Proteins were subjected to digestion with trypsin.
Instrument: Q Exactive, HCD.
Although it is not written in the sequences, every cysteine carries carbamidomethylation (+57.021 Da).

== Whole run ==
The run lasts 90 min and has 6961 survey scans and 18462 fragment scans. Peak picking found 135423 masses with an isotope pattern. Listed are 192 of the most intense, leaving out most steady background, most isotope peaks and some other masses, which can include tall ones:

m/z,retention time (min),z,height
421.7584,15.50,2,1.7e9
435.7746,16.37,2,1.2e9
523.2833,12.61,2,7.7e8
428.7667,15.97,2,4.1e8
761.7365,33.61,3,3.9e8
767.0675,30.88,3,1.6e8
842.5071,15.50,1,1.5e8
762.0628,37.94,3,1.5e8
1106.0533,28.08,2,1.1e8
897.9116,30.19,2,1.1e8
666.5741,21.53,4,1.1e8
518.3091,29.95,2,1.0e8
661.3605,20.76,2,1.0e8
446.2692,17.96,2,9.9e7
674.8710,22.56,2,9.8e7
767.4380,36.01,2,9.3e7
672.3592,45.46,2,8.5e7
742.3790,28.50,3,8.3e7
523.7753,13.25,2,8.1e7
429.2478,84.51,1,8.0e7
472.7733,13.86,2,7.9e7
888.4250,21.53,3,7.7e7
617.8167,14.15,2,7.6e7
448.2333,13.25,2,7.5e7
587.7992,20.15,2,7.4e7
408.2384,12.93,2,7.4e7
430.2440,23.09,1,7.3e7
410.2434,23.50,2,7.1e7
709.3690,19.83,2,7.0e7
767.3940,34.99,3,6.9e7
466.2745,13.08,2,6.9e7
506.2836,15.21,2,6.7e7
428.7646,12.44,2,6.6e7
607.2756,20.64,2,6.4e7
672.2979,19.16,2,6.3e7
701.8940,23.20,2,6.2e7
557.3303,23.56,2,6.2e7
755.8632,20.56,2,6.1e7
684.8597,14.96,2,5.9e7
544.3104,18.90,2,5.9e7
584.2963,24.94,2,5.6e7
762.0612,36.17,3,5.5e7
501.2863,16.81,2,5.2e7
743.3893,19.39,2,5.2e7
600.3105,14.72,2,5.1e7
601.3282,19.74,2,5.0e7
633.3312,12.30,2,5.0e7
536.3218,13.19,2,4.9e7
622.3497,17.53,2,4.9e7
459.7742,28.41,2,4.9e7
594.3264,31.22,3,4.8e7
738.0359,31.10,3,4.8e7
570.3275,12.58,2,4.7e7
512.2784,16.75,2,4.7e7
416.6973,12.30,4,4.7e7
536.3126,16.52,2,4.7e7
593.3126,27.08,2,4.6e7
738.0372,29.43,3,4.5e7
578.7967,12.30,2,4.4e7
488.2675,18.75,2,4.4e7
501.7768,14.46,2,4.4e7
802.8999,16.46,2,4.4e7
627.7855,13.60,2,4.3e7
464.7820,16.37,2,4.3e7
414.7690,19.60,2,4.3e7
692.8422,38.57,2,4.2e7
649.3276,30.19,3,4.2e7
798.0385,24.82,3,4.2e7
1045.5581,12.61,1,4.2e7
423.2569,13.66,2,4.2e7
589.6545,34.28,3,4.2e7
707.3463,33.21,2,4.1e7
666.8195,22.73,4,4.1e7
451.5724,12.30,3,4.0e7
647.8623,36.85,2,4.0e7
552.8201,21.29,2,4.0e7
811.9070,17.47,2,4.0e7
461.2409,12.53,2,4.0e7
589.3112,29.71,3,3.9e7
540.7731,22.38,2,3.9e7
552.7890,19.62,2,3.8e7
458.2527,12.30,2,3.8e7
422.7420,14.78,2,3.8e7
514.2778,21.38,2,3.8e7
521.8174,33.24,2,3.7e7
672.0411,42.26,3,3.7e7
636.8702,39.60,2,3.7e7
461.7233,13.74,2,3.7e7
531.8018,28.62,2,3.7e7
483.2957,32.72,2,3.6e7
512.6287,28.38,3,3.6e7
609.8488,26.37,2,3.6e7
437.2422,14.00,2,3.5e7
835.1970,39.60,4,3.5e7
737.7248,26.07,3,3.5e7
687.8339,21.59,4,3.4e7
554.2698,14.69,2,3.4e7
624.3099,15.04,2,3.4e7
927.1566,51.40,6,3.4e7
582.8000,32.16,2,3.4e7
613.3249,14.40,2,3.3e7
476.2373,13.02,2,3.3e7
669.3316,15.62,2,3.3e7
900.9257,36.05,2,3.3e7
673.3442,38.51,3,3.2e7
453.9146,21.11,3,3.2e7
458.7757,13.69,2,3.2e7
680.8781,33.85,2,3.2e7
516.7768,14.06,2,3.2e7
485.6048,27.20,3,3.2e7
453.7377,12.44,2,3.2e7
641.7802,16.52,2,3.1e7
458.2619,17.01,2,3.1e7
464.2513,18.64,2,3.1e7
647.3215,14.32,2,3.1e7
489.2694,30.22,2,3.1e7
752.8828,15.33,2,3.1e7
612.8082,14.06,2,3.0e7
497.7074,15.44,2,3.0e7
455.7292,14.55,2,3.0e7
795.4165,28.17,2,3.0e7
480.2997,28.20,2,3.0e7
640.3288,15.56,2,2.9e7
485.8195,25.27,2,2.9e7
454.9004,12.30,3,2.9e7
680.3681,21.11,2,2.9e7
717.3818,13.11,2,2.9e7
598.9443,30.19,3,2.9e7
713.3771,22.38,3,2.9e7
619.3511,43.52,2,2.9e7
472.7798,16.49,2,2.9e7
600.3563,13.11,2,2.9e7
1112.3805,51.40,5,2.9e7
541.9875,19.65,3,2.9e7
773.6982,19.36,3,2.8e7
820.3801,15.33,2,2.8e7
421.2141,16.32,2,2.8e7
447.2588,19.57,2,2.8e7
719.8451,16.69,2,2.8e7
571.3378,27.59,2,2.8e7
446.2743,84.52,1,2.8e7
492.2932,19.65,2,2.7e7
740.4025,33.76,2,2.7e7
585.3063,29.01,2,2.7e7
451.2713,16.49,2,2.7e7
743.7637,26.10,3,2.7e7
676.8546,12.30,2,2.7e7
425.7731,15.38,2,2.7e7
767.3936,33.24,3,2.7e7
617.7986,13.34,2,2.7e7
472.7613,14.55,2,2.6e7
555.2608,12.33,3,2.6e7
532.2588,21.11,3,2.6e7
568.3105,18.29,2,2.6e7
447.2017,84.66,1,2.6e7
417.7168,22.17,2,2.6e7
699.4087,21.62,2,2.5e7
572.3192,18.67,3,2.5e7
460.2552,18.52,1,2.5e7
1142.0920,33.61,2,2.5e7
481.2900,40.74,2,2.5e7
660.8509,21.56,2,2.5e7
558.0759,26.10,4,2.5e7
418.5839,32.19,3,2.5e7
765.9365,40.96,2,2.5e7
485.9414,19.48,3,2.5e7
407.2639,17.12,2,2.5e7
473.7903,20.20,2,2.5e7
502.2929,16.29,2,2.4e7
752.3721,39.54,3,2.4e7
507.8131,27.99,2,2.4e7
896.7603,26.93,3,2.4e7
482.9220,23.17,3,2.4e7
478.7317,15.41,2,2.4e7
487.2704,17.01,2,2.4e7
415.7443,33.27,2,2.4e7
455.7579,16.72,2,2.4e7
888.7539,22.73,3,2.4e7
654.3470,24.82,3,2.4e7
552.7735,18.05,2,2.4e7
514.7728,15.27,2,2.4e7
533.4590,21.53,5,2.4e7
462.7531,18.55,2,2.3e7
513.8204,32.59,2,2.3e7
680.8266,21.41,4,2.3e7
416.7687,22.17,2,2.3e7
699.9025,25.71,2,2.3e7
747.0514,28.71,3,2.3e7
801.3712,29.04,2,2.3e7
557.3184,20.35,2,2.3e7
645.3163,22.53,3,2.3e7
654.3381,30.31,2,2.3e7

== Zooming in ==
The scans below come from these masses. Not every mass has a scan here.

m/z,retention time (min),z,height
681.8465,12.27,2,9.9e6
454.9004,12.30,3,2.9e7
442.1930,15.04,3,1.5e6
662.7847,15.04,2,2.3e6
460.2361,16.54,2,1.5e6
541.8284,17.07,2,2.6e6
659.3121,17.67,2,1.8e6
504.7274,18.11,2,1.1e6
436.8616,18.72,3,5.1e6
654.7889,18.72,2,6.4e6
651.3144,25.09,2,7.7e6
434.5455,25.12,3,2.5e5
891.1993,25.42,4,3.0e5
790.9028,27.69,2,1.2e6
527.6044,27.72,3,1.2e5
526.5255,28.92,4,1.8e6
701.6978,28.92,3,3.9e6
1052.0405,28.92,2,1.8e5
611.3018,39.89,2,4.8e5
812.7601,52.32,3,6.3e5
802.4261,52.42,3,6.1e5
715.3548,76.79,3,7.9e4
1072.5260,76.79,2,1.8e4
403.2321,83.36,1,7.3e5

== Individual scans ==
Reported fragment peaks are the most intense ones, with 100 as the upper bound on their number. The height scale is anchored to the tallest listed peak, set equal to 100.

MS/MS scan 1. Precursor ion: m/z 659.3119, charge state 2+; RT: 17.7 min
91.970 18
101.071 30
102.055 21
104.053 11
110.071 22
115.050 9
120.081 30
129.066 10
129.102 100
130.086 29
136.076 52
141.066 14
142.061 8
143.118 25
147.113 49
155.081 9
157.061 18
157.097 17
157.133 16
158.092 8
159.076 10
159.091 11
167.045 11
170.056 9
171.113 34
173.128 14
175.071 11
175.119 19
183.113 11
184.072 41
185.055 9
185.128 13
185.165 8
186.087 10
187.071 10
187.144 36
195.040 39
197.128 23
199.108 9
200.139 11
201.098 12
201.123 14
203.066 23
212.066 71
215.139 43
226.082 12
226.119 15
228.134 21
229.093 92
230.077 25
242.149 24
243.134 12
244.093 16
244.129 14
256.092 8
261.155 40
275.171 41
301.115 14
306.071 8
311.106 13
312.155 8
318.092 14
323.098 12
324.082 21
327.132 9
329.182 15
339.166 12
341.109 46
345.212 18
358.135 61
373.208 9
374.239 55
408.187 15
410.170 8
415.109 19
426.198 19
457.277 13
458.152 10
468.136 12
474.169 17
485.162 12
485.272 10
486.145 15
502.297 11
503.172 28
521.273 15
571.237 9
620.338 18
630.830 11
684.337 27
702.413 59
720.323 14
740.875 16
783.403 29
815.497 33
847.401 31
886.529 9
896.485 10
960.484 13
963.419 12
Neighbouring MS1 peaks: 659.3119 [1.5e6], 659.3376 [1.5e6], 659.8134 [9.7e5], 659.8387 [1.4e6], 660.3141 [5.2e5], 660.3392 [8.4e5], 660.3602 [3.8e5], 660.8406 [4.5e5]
Fragment assignments: y1-H2O at 129.102, b2 at 229.093, b2-NH3 at 212.066, b3 at 358.135, y3 at 374.239, immonium Y at 136.076, y1 at 147.113, b3-NH3 at 341.109, y2 at 261.155, y6 at 847.401, y6-CH4SO at 783.403, y1-NH3 at 130.086, y5 at 684.337, immonium E at 102.055, y5-CH4SO at 620.338, internal YYM[Oxidation] at 474.169, y4 at 521.273, y2-NH3 at 244.129, y4-CH4SO at 457.277, y7 at 960.484, a2 at 201.098, immonium M at 104.053, y7-CH4SO at 896.485
Rank 1: NNEIYYM[Oxidation]LNK [0.99]

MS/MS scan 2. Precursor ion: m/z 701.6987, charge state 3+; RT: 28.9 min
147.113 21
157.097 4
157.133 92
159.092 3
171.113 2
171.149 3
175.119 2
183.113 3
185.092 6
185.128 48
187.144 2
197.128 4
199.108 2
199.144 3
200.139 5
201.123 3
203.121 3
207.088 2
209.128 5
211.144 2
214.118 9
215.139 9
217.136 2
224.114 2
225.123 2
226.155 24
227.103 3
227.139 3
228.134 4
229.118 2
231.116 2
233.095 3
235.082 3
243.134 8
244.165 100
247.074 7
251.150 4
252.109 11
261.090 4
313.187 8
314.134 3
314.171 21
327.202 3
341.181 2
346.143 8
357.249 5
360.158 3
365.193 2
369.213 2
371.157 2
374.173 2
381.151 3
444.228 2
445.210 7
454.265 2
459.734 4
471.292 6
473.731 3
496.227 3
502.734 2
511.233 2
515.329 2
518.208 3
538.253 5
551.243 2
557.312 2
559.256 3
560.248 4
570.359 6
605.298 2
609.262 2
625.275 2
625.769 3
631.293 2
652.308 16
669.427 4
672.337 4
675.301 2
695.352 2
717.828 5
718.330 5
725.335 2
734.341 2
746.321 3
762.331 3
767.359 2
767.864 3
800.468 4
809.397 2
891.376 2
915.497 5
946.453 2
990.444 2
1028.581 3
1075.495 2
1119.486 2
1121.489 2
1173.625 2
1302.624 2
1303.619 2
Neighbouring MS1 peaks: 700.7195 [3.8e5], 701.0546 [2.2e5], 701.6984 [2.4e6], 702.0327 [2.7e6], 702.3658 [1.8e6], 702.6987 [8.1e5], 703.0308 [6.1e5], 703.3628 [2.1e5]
Fragment assignments: y2 at 244.165, a2 at 157.133, b2 at 185.128, y2-H2O at 226.155, b3 at 314.171, y1 at 147.113, b11²⁺ at 652.308, internal HN at 252.109, internal LE-CO at 215.139, internal VN at 214.118, internal DMV at 346.143, internal LE at 243.134, internal VVN at 313.187, b4 at 445.210, internal DM at 247.074, y5 at 570.359, y4 at 471.292, internal NI-CO at 200.139, y3 at 357.249, b12²⁺ 13C at 718.330, b12²⁺ at 717.828, y8 at 915.497, b9²⁺ at 538.253, y7 at 800.468, internal NI at 228.134, internal EM at 261.090, internal LH at 251.150, y6 at 669.427, internal NHE at 381.151, b13²⁺ 13C at 767.864, b8²⁺ at 473.731, y9 at 1028.581, y2-NH3 at 227.139, internal EM-CO at 233.095, internal IDM at 360.158, internal VV at 199.144, internal VNI at 327.202, internal ID-CO at 201.123, internal MV-CO at 203.121, internal HNHE at 518.208, internal VV-CO at 171.149, internal MV at 231.116, y4-NH3 at 454.265, b11 at 1303.619, b7 at 809.397, internal ID at 229.118, b8 at 946.453, b13²⁺ at 767.359, b9 at 1075.495, internal HN-CO at 224.114, internal IP at 211.144, internal LHN at 365.193, internal LE-H2O at 225.123, internal LEM at 374.173, b6 at 695.352, internal MVVN at 444.228, internal EMLH at 511.233
Rank 1: ALEMLHNHEIDMVVNIPK [0.99]

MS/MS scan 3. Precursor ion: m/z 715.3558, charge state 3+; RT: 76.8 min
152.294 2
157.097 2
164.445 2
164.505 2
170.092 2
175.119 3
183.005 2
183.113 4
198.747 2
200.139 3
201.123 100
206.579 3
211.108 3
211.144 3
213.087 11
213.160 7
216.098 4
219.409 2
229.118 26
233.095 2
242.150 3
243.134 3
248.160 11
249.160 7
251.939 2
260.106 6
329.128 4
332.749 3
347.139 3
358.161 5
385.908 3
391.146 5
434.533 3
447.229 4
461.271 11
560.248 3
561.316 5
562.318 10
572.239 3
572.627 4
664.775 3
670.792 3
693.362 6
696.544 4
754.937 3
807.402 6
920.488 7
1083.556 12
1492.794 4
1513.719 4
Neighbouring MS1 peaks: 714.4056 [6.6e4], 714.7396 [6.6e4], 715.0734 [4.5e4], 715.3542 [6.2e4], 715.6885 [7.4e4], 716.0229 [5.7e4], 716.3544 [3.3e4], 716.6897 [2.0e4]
Fragment assignments: a2 at 201.123, b2 at 229.118, y9 at 1083.556, y4 at 461.271, y2 at 248.160, y5 at 562.318, y8 at 920.488, internal LV at 213.160, y6 at 693.362, internal MQ at 260.106, y7 at 807.402, internal MMQ at 391.146, b3 at 358.161, internal NMT-H2O at 329.128, internal TN at 216.098, internal LE at 243.134, internal NMT at 347.139, b5-H2O at 572.239, internal QL at 242.150, b2-H2O at 211.108, internal TM at 233.095
Rank 1: DLETMMQLVYLNMTNVTK [0.99]

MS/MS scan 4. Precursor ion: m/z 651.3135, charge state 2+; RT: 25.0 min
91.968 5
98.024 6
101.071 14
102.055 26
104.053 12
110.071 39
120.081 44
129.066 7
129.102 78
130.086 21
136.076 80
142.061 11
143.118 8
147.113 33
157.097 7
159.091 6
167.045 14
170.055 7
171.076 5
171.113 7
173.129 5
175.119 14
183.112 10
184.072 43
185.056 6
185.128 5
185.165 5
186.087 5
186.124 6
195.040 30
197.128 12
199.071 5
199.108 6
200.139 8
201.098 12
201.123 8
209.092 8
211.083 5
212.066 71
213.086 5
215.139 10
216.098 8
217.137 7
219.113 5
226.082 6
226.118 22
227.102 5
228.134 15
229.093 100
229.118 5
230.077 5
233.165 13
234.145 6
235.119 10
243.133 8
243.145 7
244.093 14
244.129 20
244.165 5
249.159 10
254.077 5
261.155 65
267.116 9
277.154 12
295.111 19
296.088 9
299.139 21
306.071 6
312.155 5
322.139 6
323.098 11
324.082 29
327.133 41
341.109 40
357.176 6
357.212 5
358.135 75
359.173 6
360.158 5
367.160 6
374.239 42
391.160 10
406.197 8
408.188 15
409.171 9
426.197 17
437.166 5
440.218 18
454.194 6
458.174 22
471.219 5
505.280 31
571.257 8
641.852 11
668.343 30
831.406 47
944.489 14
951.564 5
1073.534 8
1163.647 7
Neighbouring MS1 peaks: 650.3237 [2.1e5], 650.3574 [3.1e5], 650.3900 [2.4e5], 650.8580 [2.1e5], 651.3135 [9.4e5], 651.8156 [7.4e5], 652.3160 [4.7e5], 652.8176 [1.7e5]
Relative to scan 1, this peptide measures about 16.00 Da lighter. Shared peaks include that scan's b2, b3, y1, y2 and y3. Shifted by that mass: scan 1's y4 to 505.280, y5 to 668.343, y6 to 831.406, y7 to 944.489.
Fragment assignments: b2 at 229.093, immonium Y at 136.076, y1-H2O at 129.102, b3 at 358.135, b2-NH3 at 212.066, y2 at 261.155, y6 at 831.406, y3 at 374.239, internal YY at 327.133, b3-NH3 at 341.109, y1 at 147.113, y4 at 505.280, y5 at 668.343, immonium E at 102.055, internal YYM at 458.174, y1-NH3 at 130.086, internal YY-CO at 299.139, y2-NH3 at 244.129, internal YM at 295.111, internal IYY at 440.218, internal LN at 228.134, y7 at 944.489, internal NE at 244.093, internal IY at 277.154, a2 at 201.098, immonium M at 104.053, internal EI-CO at 215.139, internal IY-CO at 249.159, internal YM-CO at 267.116, internal NE-CO at 216.098, internal LN-CO at 200.139, internal EIY at 406.197, y8 at 1073.534, internal EI at 243.133, internal IYYM at 571.257, y2-H2O at 243.145, internal NE-H2O at 226.082, internal MLN at 359.173, internal NEI at 357.176, b4-NH3 at 454.194, b4 at 471.219, b2-H2O at 211.083, y3-NH3 at 357.212
Rank 1: NNEIYYMLNK [0.99]

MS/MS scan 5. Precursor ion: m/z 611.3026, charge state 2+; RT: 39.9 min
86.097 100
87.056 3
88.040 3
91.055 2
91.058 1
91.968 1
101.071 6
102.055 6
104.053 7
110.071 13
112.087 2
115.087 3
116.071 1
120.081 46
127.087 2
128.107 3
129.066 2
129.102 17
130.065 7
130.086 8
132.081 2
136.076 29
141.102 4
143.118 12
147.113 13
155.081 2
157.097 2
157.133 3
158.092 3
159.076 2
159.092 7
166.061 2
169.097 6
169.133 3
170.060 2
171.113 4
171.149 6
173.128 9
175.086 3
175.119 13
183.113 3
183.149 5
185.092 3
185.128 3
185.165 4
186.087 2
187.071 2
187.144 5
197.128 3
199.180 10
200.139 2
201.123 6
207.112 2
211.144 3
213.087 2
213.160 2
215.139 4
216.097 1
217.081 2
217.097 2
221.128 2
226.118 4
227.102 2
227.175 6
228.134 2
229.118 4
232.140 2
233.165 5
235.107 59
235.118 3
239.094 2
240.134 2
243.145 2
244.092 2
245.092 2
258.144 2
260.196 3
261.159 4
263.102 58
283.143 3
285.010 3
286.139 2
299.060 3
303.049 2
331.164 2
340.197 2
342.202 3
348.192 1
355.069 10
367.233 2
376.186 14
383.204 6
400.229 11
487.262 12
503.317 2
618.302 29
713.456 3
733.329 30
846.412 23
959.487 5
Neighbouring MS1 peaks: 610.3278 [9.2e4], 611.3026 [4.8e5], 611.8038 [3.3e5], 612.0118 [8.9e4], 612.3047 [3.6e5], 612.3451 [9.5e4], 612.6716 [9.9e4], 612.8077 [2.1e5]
Fragment assignments: immonium L/I at 86.097, a2 at 235.107, b2 at 263.102, immonium F at 120.081, y7 at 733.329, y6 at 618.302, y8 at 846.412, b3 at 376.186, y1 at 175.119, y5 at 487.262, y4 at 400.229, internal LL-CO at 199.180, immonium M at 104.053, internal AG-CO at 101.071, internal LD-CO at 201.123, internal LL at 227.175, internal PA at 169.097, y4-NH3 at 383.204, y9 at 959.487, internal FL-CO at 233.165, internal PA-CO at 141.102, internal PAG at 226.118, internal FL at 261.159, internal LD at 229.118, a1 at 88.040, y1-NH3 at 158.092, internal LLD at 342.202, internal SP at 185.092, y2 at 232.140, immonium R-NH3 at 112.087, internal AG at 129.066, internal SP-CO at 157.097, b2-H2O at 245.092, a3 at 348.192
Rank 1: DFLLDMSPAGR [0.99]

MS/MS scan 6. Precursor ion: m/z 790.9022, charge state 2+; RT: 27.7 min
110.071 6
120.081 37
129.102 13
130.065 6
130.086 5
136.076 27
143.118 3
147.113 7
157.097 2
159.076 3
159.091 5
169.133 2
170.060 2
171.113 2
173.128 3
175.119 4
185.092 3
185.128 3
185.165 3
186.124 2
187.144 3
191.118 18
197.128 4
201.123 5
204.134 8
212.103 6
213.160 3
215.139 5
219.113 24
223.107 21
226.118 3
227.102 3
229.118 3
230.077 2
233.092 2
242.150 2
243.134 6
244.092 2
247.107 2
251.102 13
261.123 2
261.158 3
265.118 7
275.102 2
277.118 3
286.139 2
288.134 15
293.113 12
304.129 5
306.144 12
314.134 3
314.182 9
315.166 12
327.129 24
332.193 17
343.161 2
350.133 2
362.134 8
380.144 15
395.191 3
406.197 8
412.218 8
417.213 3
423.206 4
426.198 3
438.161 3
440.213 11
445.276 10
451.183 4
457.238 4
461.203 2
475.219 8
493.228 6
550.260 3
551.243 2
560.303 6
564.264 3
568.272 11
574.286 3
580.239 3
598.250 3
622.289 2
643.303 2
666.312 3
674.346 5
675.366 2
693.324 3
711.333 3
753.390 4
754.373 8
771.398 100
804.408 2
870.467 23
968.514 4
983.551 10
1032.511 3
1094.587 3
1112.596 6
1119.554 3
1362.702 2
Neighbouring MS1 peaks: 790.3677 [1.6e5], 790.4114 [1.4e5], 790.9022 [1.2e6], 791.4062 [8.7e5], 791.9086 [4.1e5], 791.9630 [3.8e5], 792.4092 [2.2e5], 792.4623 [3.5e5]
Fragment assignments: y7 at 771.398, immonium F at 120.081, immonium Y at 136.076, b2 at 219.113, internal PND at 327.129, y8 at 870.467, internal SY-CO at 223.107, a2 at 191.118, y3 at 332.193, internal SYE at 380.144, b3-H2O at 288.134, y1-H2O at 129.102, internal SY at 251.102, internal YE at 293.113, b3 at 306.144, y3-NH3 at 315.166, internal PNDIQ at 568.272, internal PNDI at 440.213, y9 at 983.551, y4 at 445.276, y3-H2O at 314.182, internal YEL at 406.197, y2 at 204.134, internal SYE-H2O at 362.134, y7-NH3 at 754.373, internal YE-CO at 265.118, y1 at 147.113, internal SYEL at 493.228, internal EL at 243.134, y10 at 1112.596, internal PN at 212.103, y5 at 560.303, internal EL-CO at 215.139, y1-NH3 at 130.086, internal DI-CO at 201.123, y6 at 674.346, y7-H2O at 753.390, internal VP at 197.128, internal ASYE at 451.183, b6-H2O at 693.324, b5 at 598.250, b5-H2O at 580.239, internal LV-CO at 185.165, internal AS at 159.076, b6 at 711.333, internal DI at 229.118, internal LV at 213.160, internal VPND at 426.198, y10-H2O at 1094.587, internal IQ at 242.150, internal SY-H2O at 233.092, y2-H2O at 186.124, internal YE-H2O at 275.102, internal NDI at 343.161, internal VP-CO at 169.133, internal ND at 230.077
Rank 1: FASYELVPNDIQGK [0.99]

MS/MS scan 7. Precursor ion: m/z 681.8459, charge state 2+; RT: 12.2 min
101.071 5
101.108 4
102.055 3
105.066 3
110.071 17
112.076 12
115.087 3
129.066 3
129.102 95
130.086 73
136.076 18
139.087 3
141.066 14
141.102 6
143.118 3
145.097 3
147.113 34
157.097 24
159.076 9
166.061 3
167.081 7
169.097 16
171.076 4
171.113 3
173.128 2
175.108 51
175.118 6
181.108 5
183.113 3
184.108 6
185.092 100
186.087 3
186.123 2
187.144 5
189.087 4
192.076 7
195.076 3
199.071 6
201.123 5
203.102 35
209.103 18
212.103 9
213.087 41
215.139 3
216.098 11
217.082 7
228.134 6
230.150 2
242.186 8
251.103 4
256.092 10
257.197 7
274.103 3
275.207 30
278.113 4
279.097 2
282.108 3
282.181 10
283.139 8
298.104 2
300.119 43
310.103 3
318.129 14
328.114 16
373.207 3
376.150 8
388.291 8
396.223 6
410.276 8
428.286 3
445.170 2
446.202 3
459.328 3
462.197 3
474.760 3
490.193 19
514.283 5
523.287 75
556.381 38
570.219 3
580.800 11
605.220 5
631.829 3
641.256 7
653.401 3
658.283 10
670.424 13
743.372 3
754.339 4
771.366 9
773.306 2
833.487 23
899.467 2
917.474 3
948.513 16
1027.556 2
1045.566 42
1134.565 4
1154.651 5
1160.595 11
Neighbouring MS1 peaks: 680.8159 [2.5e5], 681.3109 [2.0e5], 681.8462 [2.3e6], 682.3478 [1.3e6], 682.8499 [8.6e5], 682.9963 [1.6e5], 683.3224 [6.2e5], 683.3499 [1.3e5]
Fragment assignments: b2-H2O at 185.092, y1-H2O at 129.102, y9²⁺ at 523.287, y1-NH3 at 130.086, a2 at 175.108, b3-H2O at 300.119, y9 at 1045.566, internal DP at 213.087, y5 at 556.381, b2 at 203.102, y1 at 147.113, y2 at 275.207, y7 at 833.487, internal PDYN at 490.193, immonium Y at 136.076, y8 at 948.513, internal DPD at 328.114, internal PA at 169.097, b3 at 318.129, y6 at 670.424, y10 at 1160.595, y10²⁺ at 580.800, internal PAI at 282.181, internal PDYNPA at 658.283, internal NP at 212.103, internal PAIK at 410.276, internal PDY at 376.150, internal NPA at 283.139, y3 at 388.291, internal IK at 242.186, internal TD at 217.082, y2-H2O at 257.197, internal NPAI at 396.223, internal TD-H2O at 199.071, internal NP-CO at 184.108, internal PA-CO at 141.102, y9-H2O²⁺ at 514.283, internal YN at 278.113, internal TD-CO at 189.087, internal DY-CO at 251.103, immonium K at 101.108, internal YNPA at 446.202, y6-NH3 at 653.401, y8²⁺ at 474.760, y4 at 459.328, internal DY at 279.097, y9-H2O at 1027.556
Rank 1: TTDPDYNPAIKK [0.90]

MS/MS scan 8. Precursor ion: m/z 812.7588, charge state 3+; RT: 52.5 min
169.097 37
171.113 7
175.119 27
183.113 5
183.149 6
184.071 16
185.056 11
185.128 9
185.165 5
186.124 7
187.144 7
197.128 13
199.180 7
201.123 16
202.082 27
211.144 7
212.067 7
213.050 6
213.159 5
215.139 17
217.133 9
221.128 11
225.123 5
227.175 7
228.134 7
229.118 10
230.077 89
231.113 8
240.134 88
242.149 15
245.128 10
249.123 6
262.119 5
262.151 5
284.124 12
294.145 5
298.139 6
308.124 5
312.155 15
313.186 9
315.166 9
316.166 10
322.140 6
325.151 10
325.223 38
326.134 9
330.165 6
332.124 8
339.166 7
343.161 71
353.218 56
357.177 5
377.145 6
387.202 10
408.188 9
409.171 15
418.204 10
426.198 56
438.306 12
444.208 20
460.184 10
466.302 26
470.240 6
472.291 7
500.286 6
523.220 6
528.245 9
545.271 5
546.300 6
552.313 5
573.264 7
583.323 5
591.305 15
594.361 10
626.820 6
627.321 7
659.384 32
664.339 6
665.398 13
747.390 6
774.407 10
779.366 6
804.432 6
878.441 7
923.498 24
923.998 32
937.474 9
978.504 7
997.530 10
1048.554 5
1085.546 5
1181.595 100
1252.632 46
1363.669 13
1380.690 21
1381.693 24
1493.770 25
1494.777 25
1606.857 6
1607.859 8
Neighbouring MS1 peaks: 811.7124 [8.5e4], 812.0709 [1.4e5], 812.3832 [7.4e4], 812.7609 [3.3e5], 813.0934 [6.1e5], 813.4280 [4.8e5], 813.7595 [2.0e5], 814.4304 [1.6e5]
Fragment assignments: y9 at 1181.595, b2 at 230.077, internal PAA at 240.134, b3 at 343.161, b4-H2O at 426.198, internal PAAI at 353.218, y10 at 1252.632, internal PA at 169.097, y5 at 659.384, y16²⁺ 13C at 923.998, a2 at 202.082, y1 at 175.119, internal PAAIL at 466.302, y12 13C at 1494.777, y12 at 1493.770, y11 13C at 1381.693, y16²⁺ at 923.498, y11 at 1380.690, b4 at 444.208, internal LT at 215.139, internal DL-CO at 201.123, internal LQ at 242.149, y9²⁺ at 591.305, internal DLT-H2O at 312.155, y11-NH3 at 1363.669, internal LT-H2O at 197.128, internal TF-CO at 221.128, internal FP at 245.128, internal PAAILQ at 594.361, y3 at 418.204, internal FPA at 316.166, internal FPAA at 387.202, internal DL at 229.118, y6 at 774.407, b3-H2O at 325.151, internal AI at 185.128, internal FP-CO at 217.133, internal LQA at 313.186, b3-NH3 at 326.134, y7 at 937.474, a3 at 315.166, y13 13C at 1607.859, internal TF-H2O at 231.113, internal IL-CO at 199.180, internal IL at 227.175, b5-H2O at 573.264, b2-H2O at 212.067, y10²⁺ 13C at 627.321, internal LT-CO at 187.144, b2-NH3 at 213.050, y10²⁺ at 626.820, y12²⁺ at 747.390, internal TF at 249.123, y13 at 1606.857, internal PFYD at 523.220, internal DLT at 330.165, y4 at 546.300
Rank 1: NDLTFPAAILQAPFYDLKQDR [0.99]

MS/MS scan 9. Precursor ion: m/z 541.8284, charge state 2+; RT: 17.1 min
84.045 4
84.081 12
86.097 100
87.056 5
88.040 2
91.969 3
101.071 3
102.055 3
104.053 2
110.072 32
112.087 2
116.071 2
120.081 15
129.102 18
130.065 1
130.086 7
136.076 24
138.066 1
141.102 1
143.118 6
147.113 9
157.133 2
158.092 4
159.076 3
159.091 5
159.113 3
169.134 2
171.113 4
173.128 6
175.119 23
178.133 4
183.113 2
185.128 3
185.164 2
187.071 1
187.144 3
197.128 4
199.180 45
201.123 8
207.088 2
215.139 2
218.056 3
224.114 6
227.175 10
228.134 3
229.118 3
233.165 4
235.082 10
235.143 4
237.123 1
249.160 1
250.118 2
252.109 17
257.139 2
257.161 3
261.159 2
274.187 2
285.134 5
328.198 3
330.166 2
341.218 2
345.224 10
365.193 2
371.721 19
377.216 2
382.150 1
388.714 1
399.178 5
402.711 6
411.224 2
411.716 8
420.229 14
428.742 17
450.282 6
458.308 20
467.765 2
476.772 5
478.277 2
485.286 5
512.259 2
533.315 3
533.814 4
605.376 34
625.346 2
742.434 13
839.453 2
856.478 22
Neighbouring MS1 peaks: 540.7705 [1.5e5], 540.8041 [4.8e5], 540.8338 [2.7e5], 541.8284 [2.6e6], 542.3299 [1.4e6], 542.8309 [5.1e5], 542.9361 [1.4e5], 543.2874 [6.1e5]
Fragment assignments: immonium L/I at 86.097, a2 at 199.180, y5 at 605.376, immonium H at 110.072, y1 at 175.119, y7 at 856.478, y4 at 458.308, y6²⁺ at 371.721, y7²⁺ at 428.742, internal NH at 252.109, immonium F at 120.081, y7-NH3²⁺ at 420.229, y6 at 742.434, b2 at 227.175, y3 at 345.224, a4 at 450.282, internal NH-CO at 224.114, internal AV-CO at 143.118, internal HF at 285.134, y8-NH3²⁺ at 476.772, y8²⁺ at 485.286, immonium N at 87.056, internal NHF at 399.178, y1-NH3 at 158.092, internal FI-CO at 233.165, internal AV at 171.113, y2-NH3 at 257.161, internal IN at 228.134, y3-NH3 at 328.198, precursor-NH3²⁺ at 533.315, internal IA at 185.128, internal FI at 261.159, internal IA-CO at 157.133, y7-NH3 at 839.453, b3 at 341.218, b4 at 478.277, y2 at 274.187, b5 at 625.346, immonium R-NH3 at 112.087, internal HF-CO at 257.139, internal INH at 365.193, internal INHF at 512.259
Rank 1: LINHFIAVR [0.99]

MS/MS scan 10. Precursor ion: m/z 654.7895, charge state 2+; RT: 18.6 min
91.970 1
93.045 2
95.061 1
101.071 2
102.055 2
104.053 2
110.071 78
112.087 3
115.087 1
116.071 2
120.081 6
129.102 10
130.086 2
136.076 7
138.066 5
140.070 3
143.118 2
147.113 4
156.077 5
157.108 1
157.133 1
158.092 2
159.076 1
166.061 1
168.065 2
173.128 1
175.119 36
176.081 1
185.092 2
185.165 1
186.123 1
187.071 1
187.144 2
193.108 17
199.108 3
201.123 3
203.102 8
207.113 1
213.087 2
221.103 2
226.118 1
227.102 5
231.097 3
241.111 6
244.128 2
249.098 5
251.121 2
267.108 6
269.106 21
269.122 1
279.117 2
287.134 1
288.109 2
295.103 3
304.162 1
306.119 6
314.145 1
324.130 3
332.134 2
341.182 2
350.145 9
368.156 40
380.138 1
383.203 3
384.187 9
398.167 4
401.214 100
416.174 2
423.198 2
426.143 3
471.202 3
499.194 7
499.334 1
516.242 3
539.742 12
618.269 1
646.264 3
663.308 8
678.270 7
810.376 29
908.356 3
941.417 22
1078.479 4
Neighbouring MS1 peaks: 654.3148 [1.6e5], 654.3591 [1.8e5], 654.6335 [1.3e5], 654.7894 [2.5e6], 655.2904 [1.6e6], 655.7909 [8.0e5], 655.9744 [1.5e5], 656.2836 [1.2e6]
Fragment assignments: y3 at 401.214, immonium H at 110.071, b3 at 368.156, y1 at 175.119, y6 at 810.376, y7 at 941.417, internal HM at 269.106, y8²⁺ at 539.742, y3-NH3 at 384.187, b3-H2O at 350.145, a2 at 203.102, y5 at 663.308, b4 at 499.194, internal HM-CO at 241.111, immonium F at 120.081, internal EH at 267.108, internal EH-H2O at 249.098, internal PE at 227.102, y8 at 1078.479, b5 at 646.264, y4 at 516.242, y3-H2O at 383.203, immonium R-NH3 at 112.087, internal PE-CO at 199.108, b7 at 908.356, a4 at 471.202, b2 at 231.097, immonium E at 102.055, y1-NH3 at 158.092, internal HMF at 416.174, internal MF-CO at 251.121, immonium M at 104.053, internal MF at 279.117, b2-H2O at 213.087, y2-NH3 at 287.134, y1-H2O at 157.108, y2 at 304.162, a5 at 618.269
Rank 1: TEHMFFDPER [0.99]

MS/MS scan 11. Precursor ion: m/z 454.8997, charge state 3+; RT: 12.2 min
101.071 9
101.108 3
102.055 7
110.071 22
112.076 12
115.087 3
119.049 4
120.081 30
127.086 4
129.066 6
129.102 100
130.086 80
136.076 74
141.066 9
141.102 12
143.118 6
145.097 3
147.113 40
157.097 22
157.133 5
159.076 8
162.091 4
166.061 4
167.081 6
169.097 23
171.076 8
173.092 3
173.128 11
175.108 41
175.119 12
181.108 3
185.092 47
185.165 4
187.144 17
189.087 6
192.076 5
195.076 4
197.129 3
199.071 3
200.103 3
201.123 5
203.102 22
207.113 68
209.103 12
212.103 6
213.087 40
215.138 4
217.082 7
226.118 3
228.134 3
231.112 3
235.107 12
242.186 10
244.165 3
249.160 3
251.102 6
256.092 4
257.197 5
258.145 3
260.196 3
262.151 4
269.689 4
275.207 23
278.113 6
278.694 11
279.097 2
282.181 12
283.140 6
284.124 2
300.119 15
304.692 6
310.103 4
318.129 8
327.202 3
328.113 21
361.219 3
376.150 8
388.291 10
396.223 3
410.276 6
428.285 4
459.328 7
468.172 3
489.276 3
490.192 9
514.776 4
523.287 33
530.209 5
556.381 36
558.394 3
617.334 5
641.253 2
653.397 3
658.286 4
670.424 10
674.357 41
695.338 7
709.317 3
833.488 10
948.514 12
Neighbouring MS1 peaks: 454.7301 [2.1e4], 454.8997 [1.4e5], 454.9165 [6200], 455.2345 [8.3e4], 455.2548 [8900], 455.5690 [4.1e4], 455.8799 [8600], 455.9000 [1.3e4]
The same neutral mass as scan 7, in a different charge state and at about the same time. Shared peaks include scan 7's y2, y3, y4, y5, y6, y7, y8 and y9²⁺.
Fragment assignments: y1-H2O at 129.102, y1-NH3 at 130.086, immonium Y at 136.076, b2-H2O at 185.092, a2 at 175.108, y1 at 147.113, y5 at 556.381, y9²⁺ at 523.287, y2 at 275.207, b2 at 203.102, internal DPD at 328.113, b3-H2O at 300.119, internal PAI at 282.181, y8 at 948.514, y5²⁺ at 278.694, y7 at 833.488, y6 at 670.424, y3 at 388.291, internal PDYN at 490.192, b3 at 318.129, internal PDY at 376.150, y4 at 459.328, internal PAIK at 410.276, internal NPA at 283.140, b5 at 530.209, y2-H2O at 257.197, y9-NH3²⁺ at 514.776, internal PDYNPA at 658.286, y6-NH3²⁺ at 327.202, y6-NH3 at 653.397, internal NPAI at 396.223, immonium K at 101.108
Rank 1: TTDPDYNPAIKK [0.90]

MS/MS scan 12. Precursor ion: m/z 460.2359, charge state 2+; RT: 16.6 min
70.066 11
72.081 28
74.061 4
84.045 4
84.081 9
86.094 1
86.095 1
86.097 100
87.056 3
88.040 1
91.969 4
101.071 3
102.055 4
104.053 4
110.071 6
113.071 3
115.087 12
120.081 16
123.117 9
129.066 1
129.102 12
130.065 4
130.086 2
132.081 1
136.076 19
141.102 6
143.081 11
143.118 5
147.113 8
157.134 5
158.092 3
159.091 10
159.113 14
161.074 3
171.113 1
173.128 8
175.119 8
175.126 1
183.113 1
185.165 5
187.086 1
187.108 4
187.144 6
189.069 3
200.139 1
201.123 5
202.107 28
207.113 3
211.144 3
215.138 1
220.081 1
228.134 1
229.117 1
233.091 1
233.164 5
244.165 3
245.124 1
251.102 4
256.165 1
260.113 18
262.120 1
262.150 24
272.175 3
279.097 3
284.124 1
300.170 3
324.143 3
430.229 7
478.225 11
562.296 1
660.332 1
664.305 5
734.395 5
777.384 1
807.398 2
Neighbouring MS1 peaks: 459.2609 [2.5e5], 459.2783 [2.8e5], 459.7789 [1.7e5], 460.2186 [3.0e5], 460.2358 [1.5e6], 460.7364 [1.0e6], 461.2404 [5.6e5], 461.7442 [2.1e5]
Fragment assignments: immonium L/I at 86.097, y2 at 262.150, a2 at 115.087, b2 at 143.081, y4 at 478.225, immonium W at 159.091, y1 at 175.119, y5 at 664.305, immonium T at 74.061, y1-NH3 at 158.092, y5-NH3²⁺ at 324.143, y6 at 777.384, b3 at 256.165, y2-NH3 at 245.124, immonium D at 88.040
Rank 1: AALWTDSR [0.95]

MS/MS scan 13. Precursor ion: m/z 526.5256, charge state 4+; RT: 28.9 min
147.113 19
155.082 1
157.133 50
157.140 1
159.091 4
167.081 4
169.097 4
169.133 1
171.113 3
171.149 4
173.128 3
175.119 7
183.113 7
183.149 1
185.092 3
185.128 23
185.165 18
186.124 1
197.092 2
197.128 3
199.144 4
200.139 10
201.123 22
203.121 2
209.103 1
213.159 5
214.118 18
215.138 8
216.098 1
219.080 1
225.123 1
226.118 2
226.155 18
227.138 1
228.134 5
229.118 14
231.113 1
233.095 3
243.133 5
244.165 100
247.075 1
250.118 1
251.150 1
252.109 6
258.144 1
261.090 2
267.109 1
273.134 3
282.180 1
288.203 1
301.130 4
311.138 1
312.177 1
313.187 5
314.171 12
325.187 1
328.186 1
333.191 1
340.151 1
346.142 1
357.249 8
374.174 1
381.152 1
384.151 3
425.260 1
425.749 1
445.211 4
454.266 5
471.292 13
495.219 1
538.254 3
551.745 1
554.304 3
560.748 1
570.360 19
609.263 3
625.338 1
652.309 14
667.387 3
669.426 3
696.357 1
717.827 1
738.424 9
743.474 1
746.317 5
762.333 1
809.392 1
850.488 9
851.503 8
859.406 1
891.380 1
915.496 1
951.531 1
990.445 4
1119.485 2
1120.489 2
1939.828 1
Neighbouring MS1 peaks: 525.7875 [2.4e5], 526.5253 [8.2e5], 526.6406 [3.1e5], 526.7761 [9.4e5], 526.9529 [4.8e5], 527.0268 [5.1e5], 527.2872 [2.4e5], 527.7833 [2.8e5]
Same neutral mass as scan 2, in a different charge state and at about the same time. The peaks in common include that scan's b12²⁺, y1, y2, y3, y4, y5, y6 and y8.
Fragment assignments: y2 at 244.165, a2 at 157.133, b2 at 185.128, internal ID-CO at 201.123, y1 at 147.113, y5 at 570.360, internal VN at 214.118, y2-H2O at 226.155, b11²⁺ at 652.309, internal ID at 229.118, y4 at 471.292, b3 at 314.171, internal NI-CO at 200.139, internal LE-CO at 215.138, y3 at 357.249, internal HN at 252.109, internal NI at 228.134, y4-NH3 at 454.266, internal LE at 243.133, internal VVN at 313.187, internal VV at 199.144, b4 at 445.211, internal VV-CO at 171.149, y6 at 669.426, internal EM-CO at 233.095, b9²⁺ at 538.254, internal EM at 261.090, y8 at 915.496, internal VN-CO at 186.124, internal LE-H2O at 225.123, internal DM-CO at 219.080, internal HE at 267.109, internal DM at 247.075, internal HEID at 495.219, b12²⁺ at 717.827, internal NHE at 381.152, internal LH at 251.150, y2-NH3 at 227.138, y12-NH3²⁺ at 696.357, internal NIP at 325.187, b7 at 809.392, internal DMV at 346.142, internal LEM at 374.174
Rank 1: ALEMLHNHEIDMVVNIPK [0.99]

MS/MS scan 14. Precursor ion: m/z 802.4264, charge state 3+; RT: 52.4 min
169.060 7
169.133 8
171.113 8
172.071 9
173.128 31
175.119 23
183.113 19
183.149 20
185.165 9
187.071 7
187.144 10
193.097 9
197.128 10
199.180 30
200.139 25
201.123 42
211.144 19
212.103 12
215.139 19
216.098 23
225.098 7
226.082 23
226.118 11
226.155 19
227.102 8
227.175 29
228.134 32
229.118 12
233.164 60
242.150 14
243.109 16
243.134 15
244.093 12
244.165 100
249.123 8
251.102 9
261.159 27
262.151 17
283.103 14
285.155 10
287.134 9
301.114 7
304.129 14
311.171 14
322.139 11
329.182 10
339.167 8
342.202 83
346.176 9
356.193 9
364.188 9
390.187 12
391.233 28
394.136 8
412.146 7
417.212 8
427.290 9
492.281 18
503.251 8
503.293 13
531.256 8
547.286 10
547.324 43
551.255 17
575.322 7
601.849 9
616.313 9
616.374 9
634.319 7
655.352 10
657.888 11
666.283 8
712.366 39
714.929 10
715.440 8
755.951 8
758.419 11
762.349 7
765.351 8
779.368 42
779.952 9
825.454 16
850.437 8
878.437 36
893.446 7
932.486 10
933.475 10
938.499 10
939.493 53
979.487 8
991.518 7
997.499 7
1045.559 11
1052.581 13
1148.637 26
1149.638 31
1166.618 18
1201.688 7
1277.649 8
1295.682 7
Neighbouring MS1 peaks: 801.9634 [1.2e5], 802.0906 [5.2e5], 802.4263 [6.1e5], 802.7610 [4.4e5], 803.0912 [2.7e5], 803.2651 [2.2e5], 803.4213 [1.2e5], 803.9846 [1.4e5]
Fragment assignments: y2 at 244.165, a2 at 233.164, y8 at 939.493, b7-H2O at 779.368, y6 at 712.366, y3 at 391.233, b2 at 261.159, y2-H2O at 226.155, y4 at 492.281, y10 at 1166.618, y7 at 825.454, internal ASY-H2O at 304.129, internal LTN-H2O at 311.171, y9 at 1052.581, internal ASY at 322.139, internal NLG at 285.155, internal LTN at 329.182, b5 at 547.286, internal SYL at 364.188, internal TNA at 287.134, internal TFP at 346.176, b6-H2O at 616.313, internal LQN at 356.193, y11-NH3 at 1277.649, b9-H2O at 979.487, b9 at 997.499, b6 at 634.319, b8-NH3 at 893.446
Rank 1: FLTNASYLSLQNINLGYTFPK at M+1 [0.98]

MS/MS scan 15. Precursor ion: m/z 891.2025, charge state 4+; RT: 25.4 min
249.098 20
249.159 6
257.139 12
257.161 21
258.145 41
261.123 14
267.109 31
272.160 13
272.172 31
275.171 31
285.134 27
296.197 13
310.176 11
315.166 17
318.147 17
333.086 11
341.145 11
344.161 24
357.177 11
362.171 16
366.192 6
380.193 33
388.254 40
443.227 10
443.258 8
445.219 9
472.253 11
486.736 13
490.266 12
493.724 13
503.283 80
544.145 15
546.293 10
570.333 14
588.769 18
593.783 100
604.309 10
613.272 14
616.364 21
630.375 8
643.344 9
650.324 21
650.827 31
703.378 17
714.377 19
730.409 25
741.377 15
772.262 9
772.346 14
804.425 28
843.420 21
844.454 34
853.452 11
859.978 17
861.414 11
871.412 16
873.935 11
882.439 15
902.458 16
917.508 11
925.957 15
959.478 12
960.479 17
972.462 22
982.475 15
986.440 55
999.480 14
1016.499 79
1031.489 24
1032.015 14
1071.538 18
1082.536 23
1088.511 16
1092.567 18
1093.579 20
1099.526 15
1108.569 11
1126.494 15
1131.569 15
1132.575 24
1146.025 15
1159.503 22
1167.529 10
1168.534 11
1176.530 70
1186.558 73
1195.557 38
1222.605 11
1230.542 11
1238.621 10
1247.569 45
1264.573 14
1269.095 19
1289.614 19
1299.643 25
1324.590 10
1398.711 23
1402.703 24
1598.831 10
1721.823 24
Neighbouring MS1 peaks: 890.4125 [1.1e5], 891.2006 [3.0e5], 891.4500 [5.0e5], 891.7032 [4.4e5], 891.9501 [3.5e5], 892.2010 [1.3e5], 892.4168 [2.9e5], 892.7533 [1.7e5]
Fragment assignments: b11²⁺ at 593.783, y4 at 503.283, y9 at 1016.499, b11 at 1186.558, y10 at 1176.530, y11 at 1247.569, y2-NH3 at 258.145, y3 at 388.254, y7 at 844.454, y2 at 275.171, b12²⁺ 13C at 650.827, y6 at 730.409, b12 at 1299.643, y15 at 1721.823, internal PYT-H2O at 344.161, y19²⁺ at 1082.536, b13 at 1398.711, y10-NH3 at 1159.503, b9 at 972.462, b8 at 843.420, y5 at 616.364, y2-H2O at 257.161, b12²⁺ at 650.324, b7 at 714.377, b10 at 1071.538, b20-H2O²⁺ at 1092.567, y10²⁺ at 588.769, internal TVN at 315.166, internal PYT at 362.171, y17²⁺ at 982.475, b14-H2O²⁺ at 741.377, internal PY at 261.123, y18²⁺ at 1032.015, y9-NH3 at 999.480, b3 at 272.160, b9²⁺ at 486.736, y8 at 959.478, internal KPYT at 490.266, y15²⁺ at 861.414, internal CGD at 333.086, internal DLQ at 357.177, y11-NH3 at 1230.542, internal PYTIA at 546.293, b15 at 1598.831, internal AENK at 443.227, b6 at 643.344, internal TVNK at 443.258
Rank 1: TVAENKAEEVDLVTVNKPYTIACGDNNIDLQK [0.99]

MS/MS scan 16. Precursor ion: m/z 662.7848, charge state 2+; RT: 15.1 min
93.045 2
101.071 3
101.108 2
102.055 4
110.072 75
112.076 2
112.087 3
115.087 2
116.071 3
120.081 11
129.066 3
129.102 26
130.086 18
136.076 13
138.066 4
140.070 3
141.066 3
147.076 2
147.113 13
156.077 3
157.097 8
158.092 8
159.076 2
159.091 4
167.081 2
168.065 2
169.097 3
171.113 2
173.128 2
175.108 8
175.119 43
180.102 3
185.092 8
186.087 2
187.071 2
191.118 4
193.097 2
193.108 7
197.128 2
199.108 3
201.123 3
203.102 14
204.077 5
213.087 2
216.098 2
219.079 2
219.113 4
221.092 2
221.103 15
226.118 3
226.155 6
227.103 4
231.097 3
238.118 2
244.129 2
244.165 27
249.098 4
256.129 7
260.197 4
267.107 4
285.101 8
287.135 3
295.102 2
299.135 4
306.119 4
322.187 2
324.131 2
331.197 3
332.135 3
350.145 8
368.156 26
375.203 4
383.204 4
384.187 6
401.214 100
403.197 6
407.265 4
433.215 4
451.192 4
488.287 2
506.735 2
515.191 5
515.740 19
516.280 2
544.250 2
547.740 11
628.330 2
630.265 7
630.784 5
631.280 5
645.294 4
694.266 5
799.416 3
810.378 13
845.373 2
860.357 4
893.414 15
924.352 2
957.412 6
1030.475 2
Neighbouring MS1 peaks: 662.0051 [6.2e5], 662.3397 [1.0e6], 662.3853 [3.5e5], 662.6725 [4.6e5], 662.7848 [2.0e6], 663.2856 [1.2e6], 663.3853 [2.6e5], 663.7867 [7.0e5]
Against scan 10, the neutral mass is about 15.99 Da heavier. Recurring here: scan 10's b2, b3, y1, y3 and y6. Shifted by that mass, divided by the ion's charge: scan 10's b4 to 515.191, b7 to 924.352, y7 to 957.412, y8²⁺ to 547.740.
Fragment assignments: y3 at 401.214, immonium H at 110.072, y1 at 175.119, b3 at 368.156, y8-CH4SO²⁺ at 515.740, y7-CH4SO at 893.414, a2 at 203.102, y6 at 810.378, y8²⁺ at 547.740, immonium F at 120.081, internal HM[Oxidation] at 285.101, y1-NH3 at 158.092, b3-H2O at 350.145, y3-NH3 at 384.187, y7 at 957.412, b4 at 515.191, precursor-CH4SO²⁺ at 630.784, b7-CH4SO at 860.357, y3-H2O at 383.204, y5-H2O at 645.294, internal EH at 267.107, internal PE at 227.103, internal EH-H2O at 249.098, immonium E at 102.055, b4-CH4SO at 451.192, immonium R-NH3 at 112.087, b2 at 231.097, internal PE-CO at 199.108, y2-NH3 at 287.135, b7 at 924.352, y8-CH4SO at 1030.475, b2-H2O at 213.087
Rank 1: TEHM[Oxidation]FFDPER [0.98]

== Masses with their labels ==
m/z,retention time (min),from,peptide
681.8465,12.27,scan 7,TTDPDYNPAIKK
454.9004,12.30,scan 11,TTDPDYNPAIKK
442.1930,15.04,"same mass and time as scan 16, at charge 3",TEHM[Oxidation]FFDPER
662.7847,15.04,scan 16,TEHM[Oxidation]FFDPER
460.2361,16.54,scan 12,AALWTDSR
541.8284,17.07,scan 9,LINHFIAVR
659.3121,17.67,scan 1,NNEIYYM[Oxidation]LNK
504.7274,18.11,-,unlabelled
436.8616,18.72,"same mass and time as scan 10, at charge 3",TEHMFFDPER
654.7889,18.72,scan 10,TEHMFFDPER
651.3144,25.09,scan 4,NNEIYYMLNK
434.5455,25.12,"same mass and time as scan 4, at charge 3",NNEIYYMLNK
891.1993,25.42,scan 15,TVAENKAEEVDLVTVNKPYTIACGDNNIDLQK
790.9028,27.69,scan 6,FASYELVPNDIQGK
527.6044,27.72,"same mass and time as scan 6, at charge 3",FASYELVPNDIQGK
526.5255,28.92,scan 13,ALEMLHNHEIDMVVNIPK
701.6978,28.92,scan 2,ALEMLHNHEIDMVVNIPK
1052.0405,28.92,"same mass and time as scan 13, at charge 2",ALEMLHNHEIDMVVNIPK
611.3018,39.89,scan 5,DFLLDMSPAGR
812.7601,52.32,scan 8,NDLTFPAAILQAPFYDLKQDR
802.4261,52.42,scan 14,FLTNASYLSLQNINLGYTFPK at M+1
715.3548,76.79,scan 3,DLETMMQLVYLNMTNVTK
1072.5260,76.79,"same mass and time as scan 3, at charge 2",DLETMMQLVYLNMTNVTK
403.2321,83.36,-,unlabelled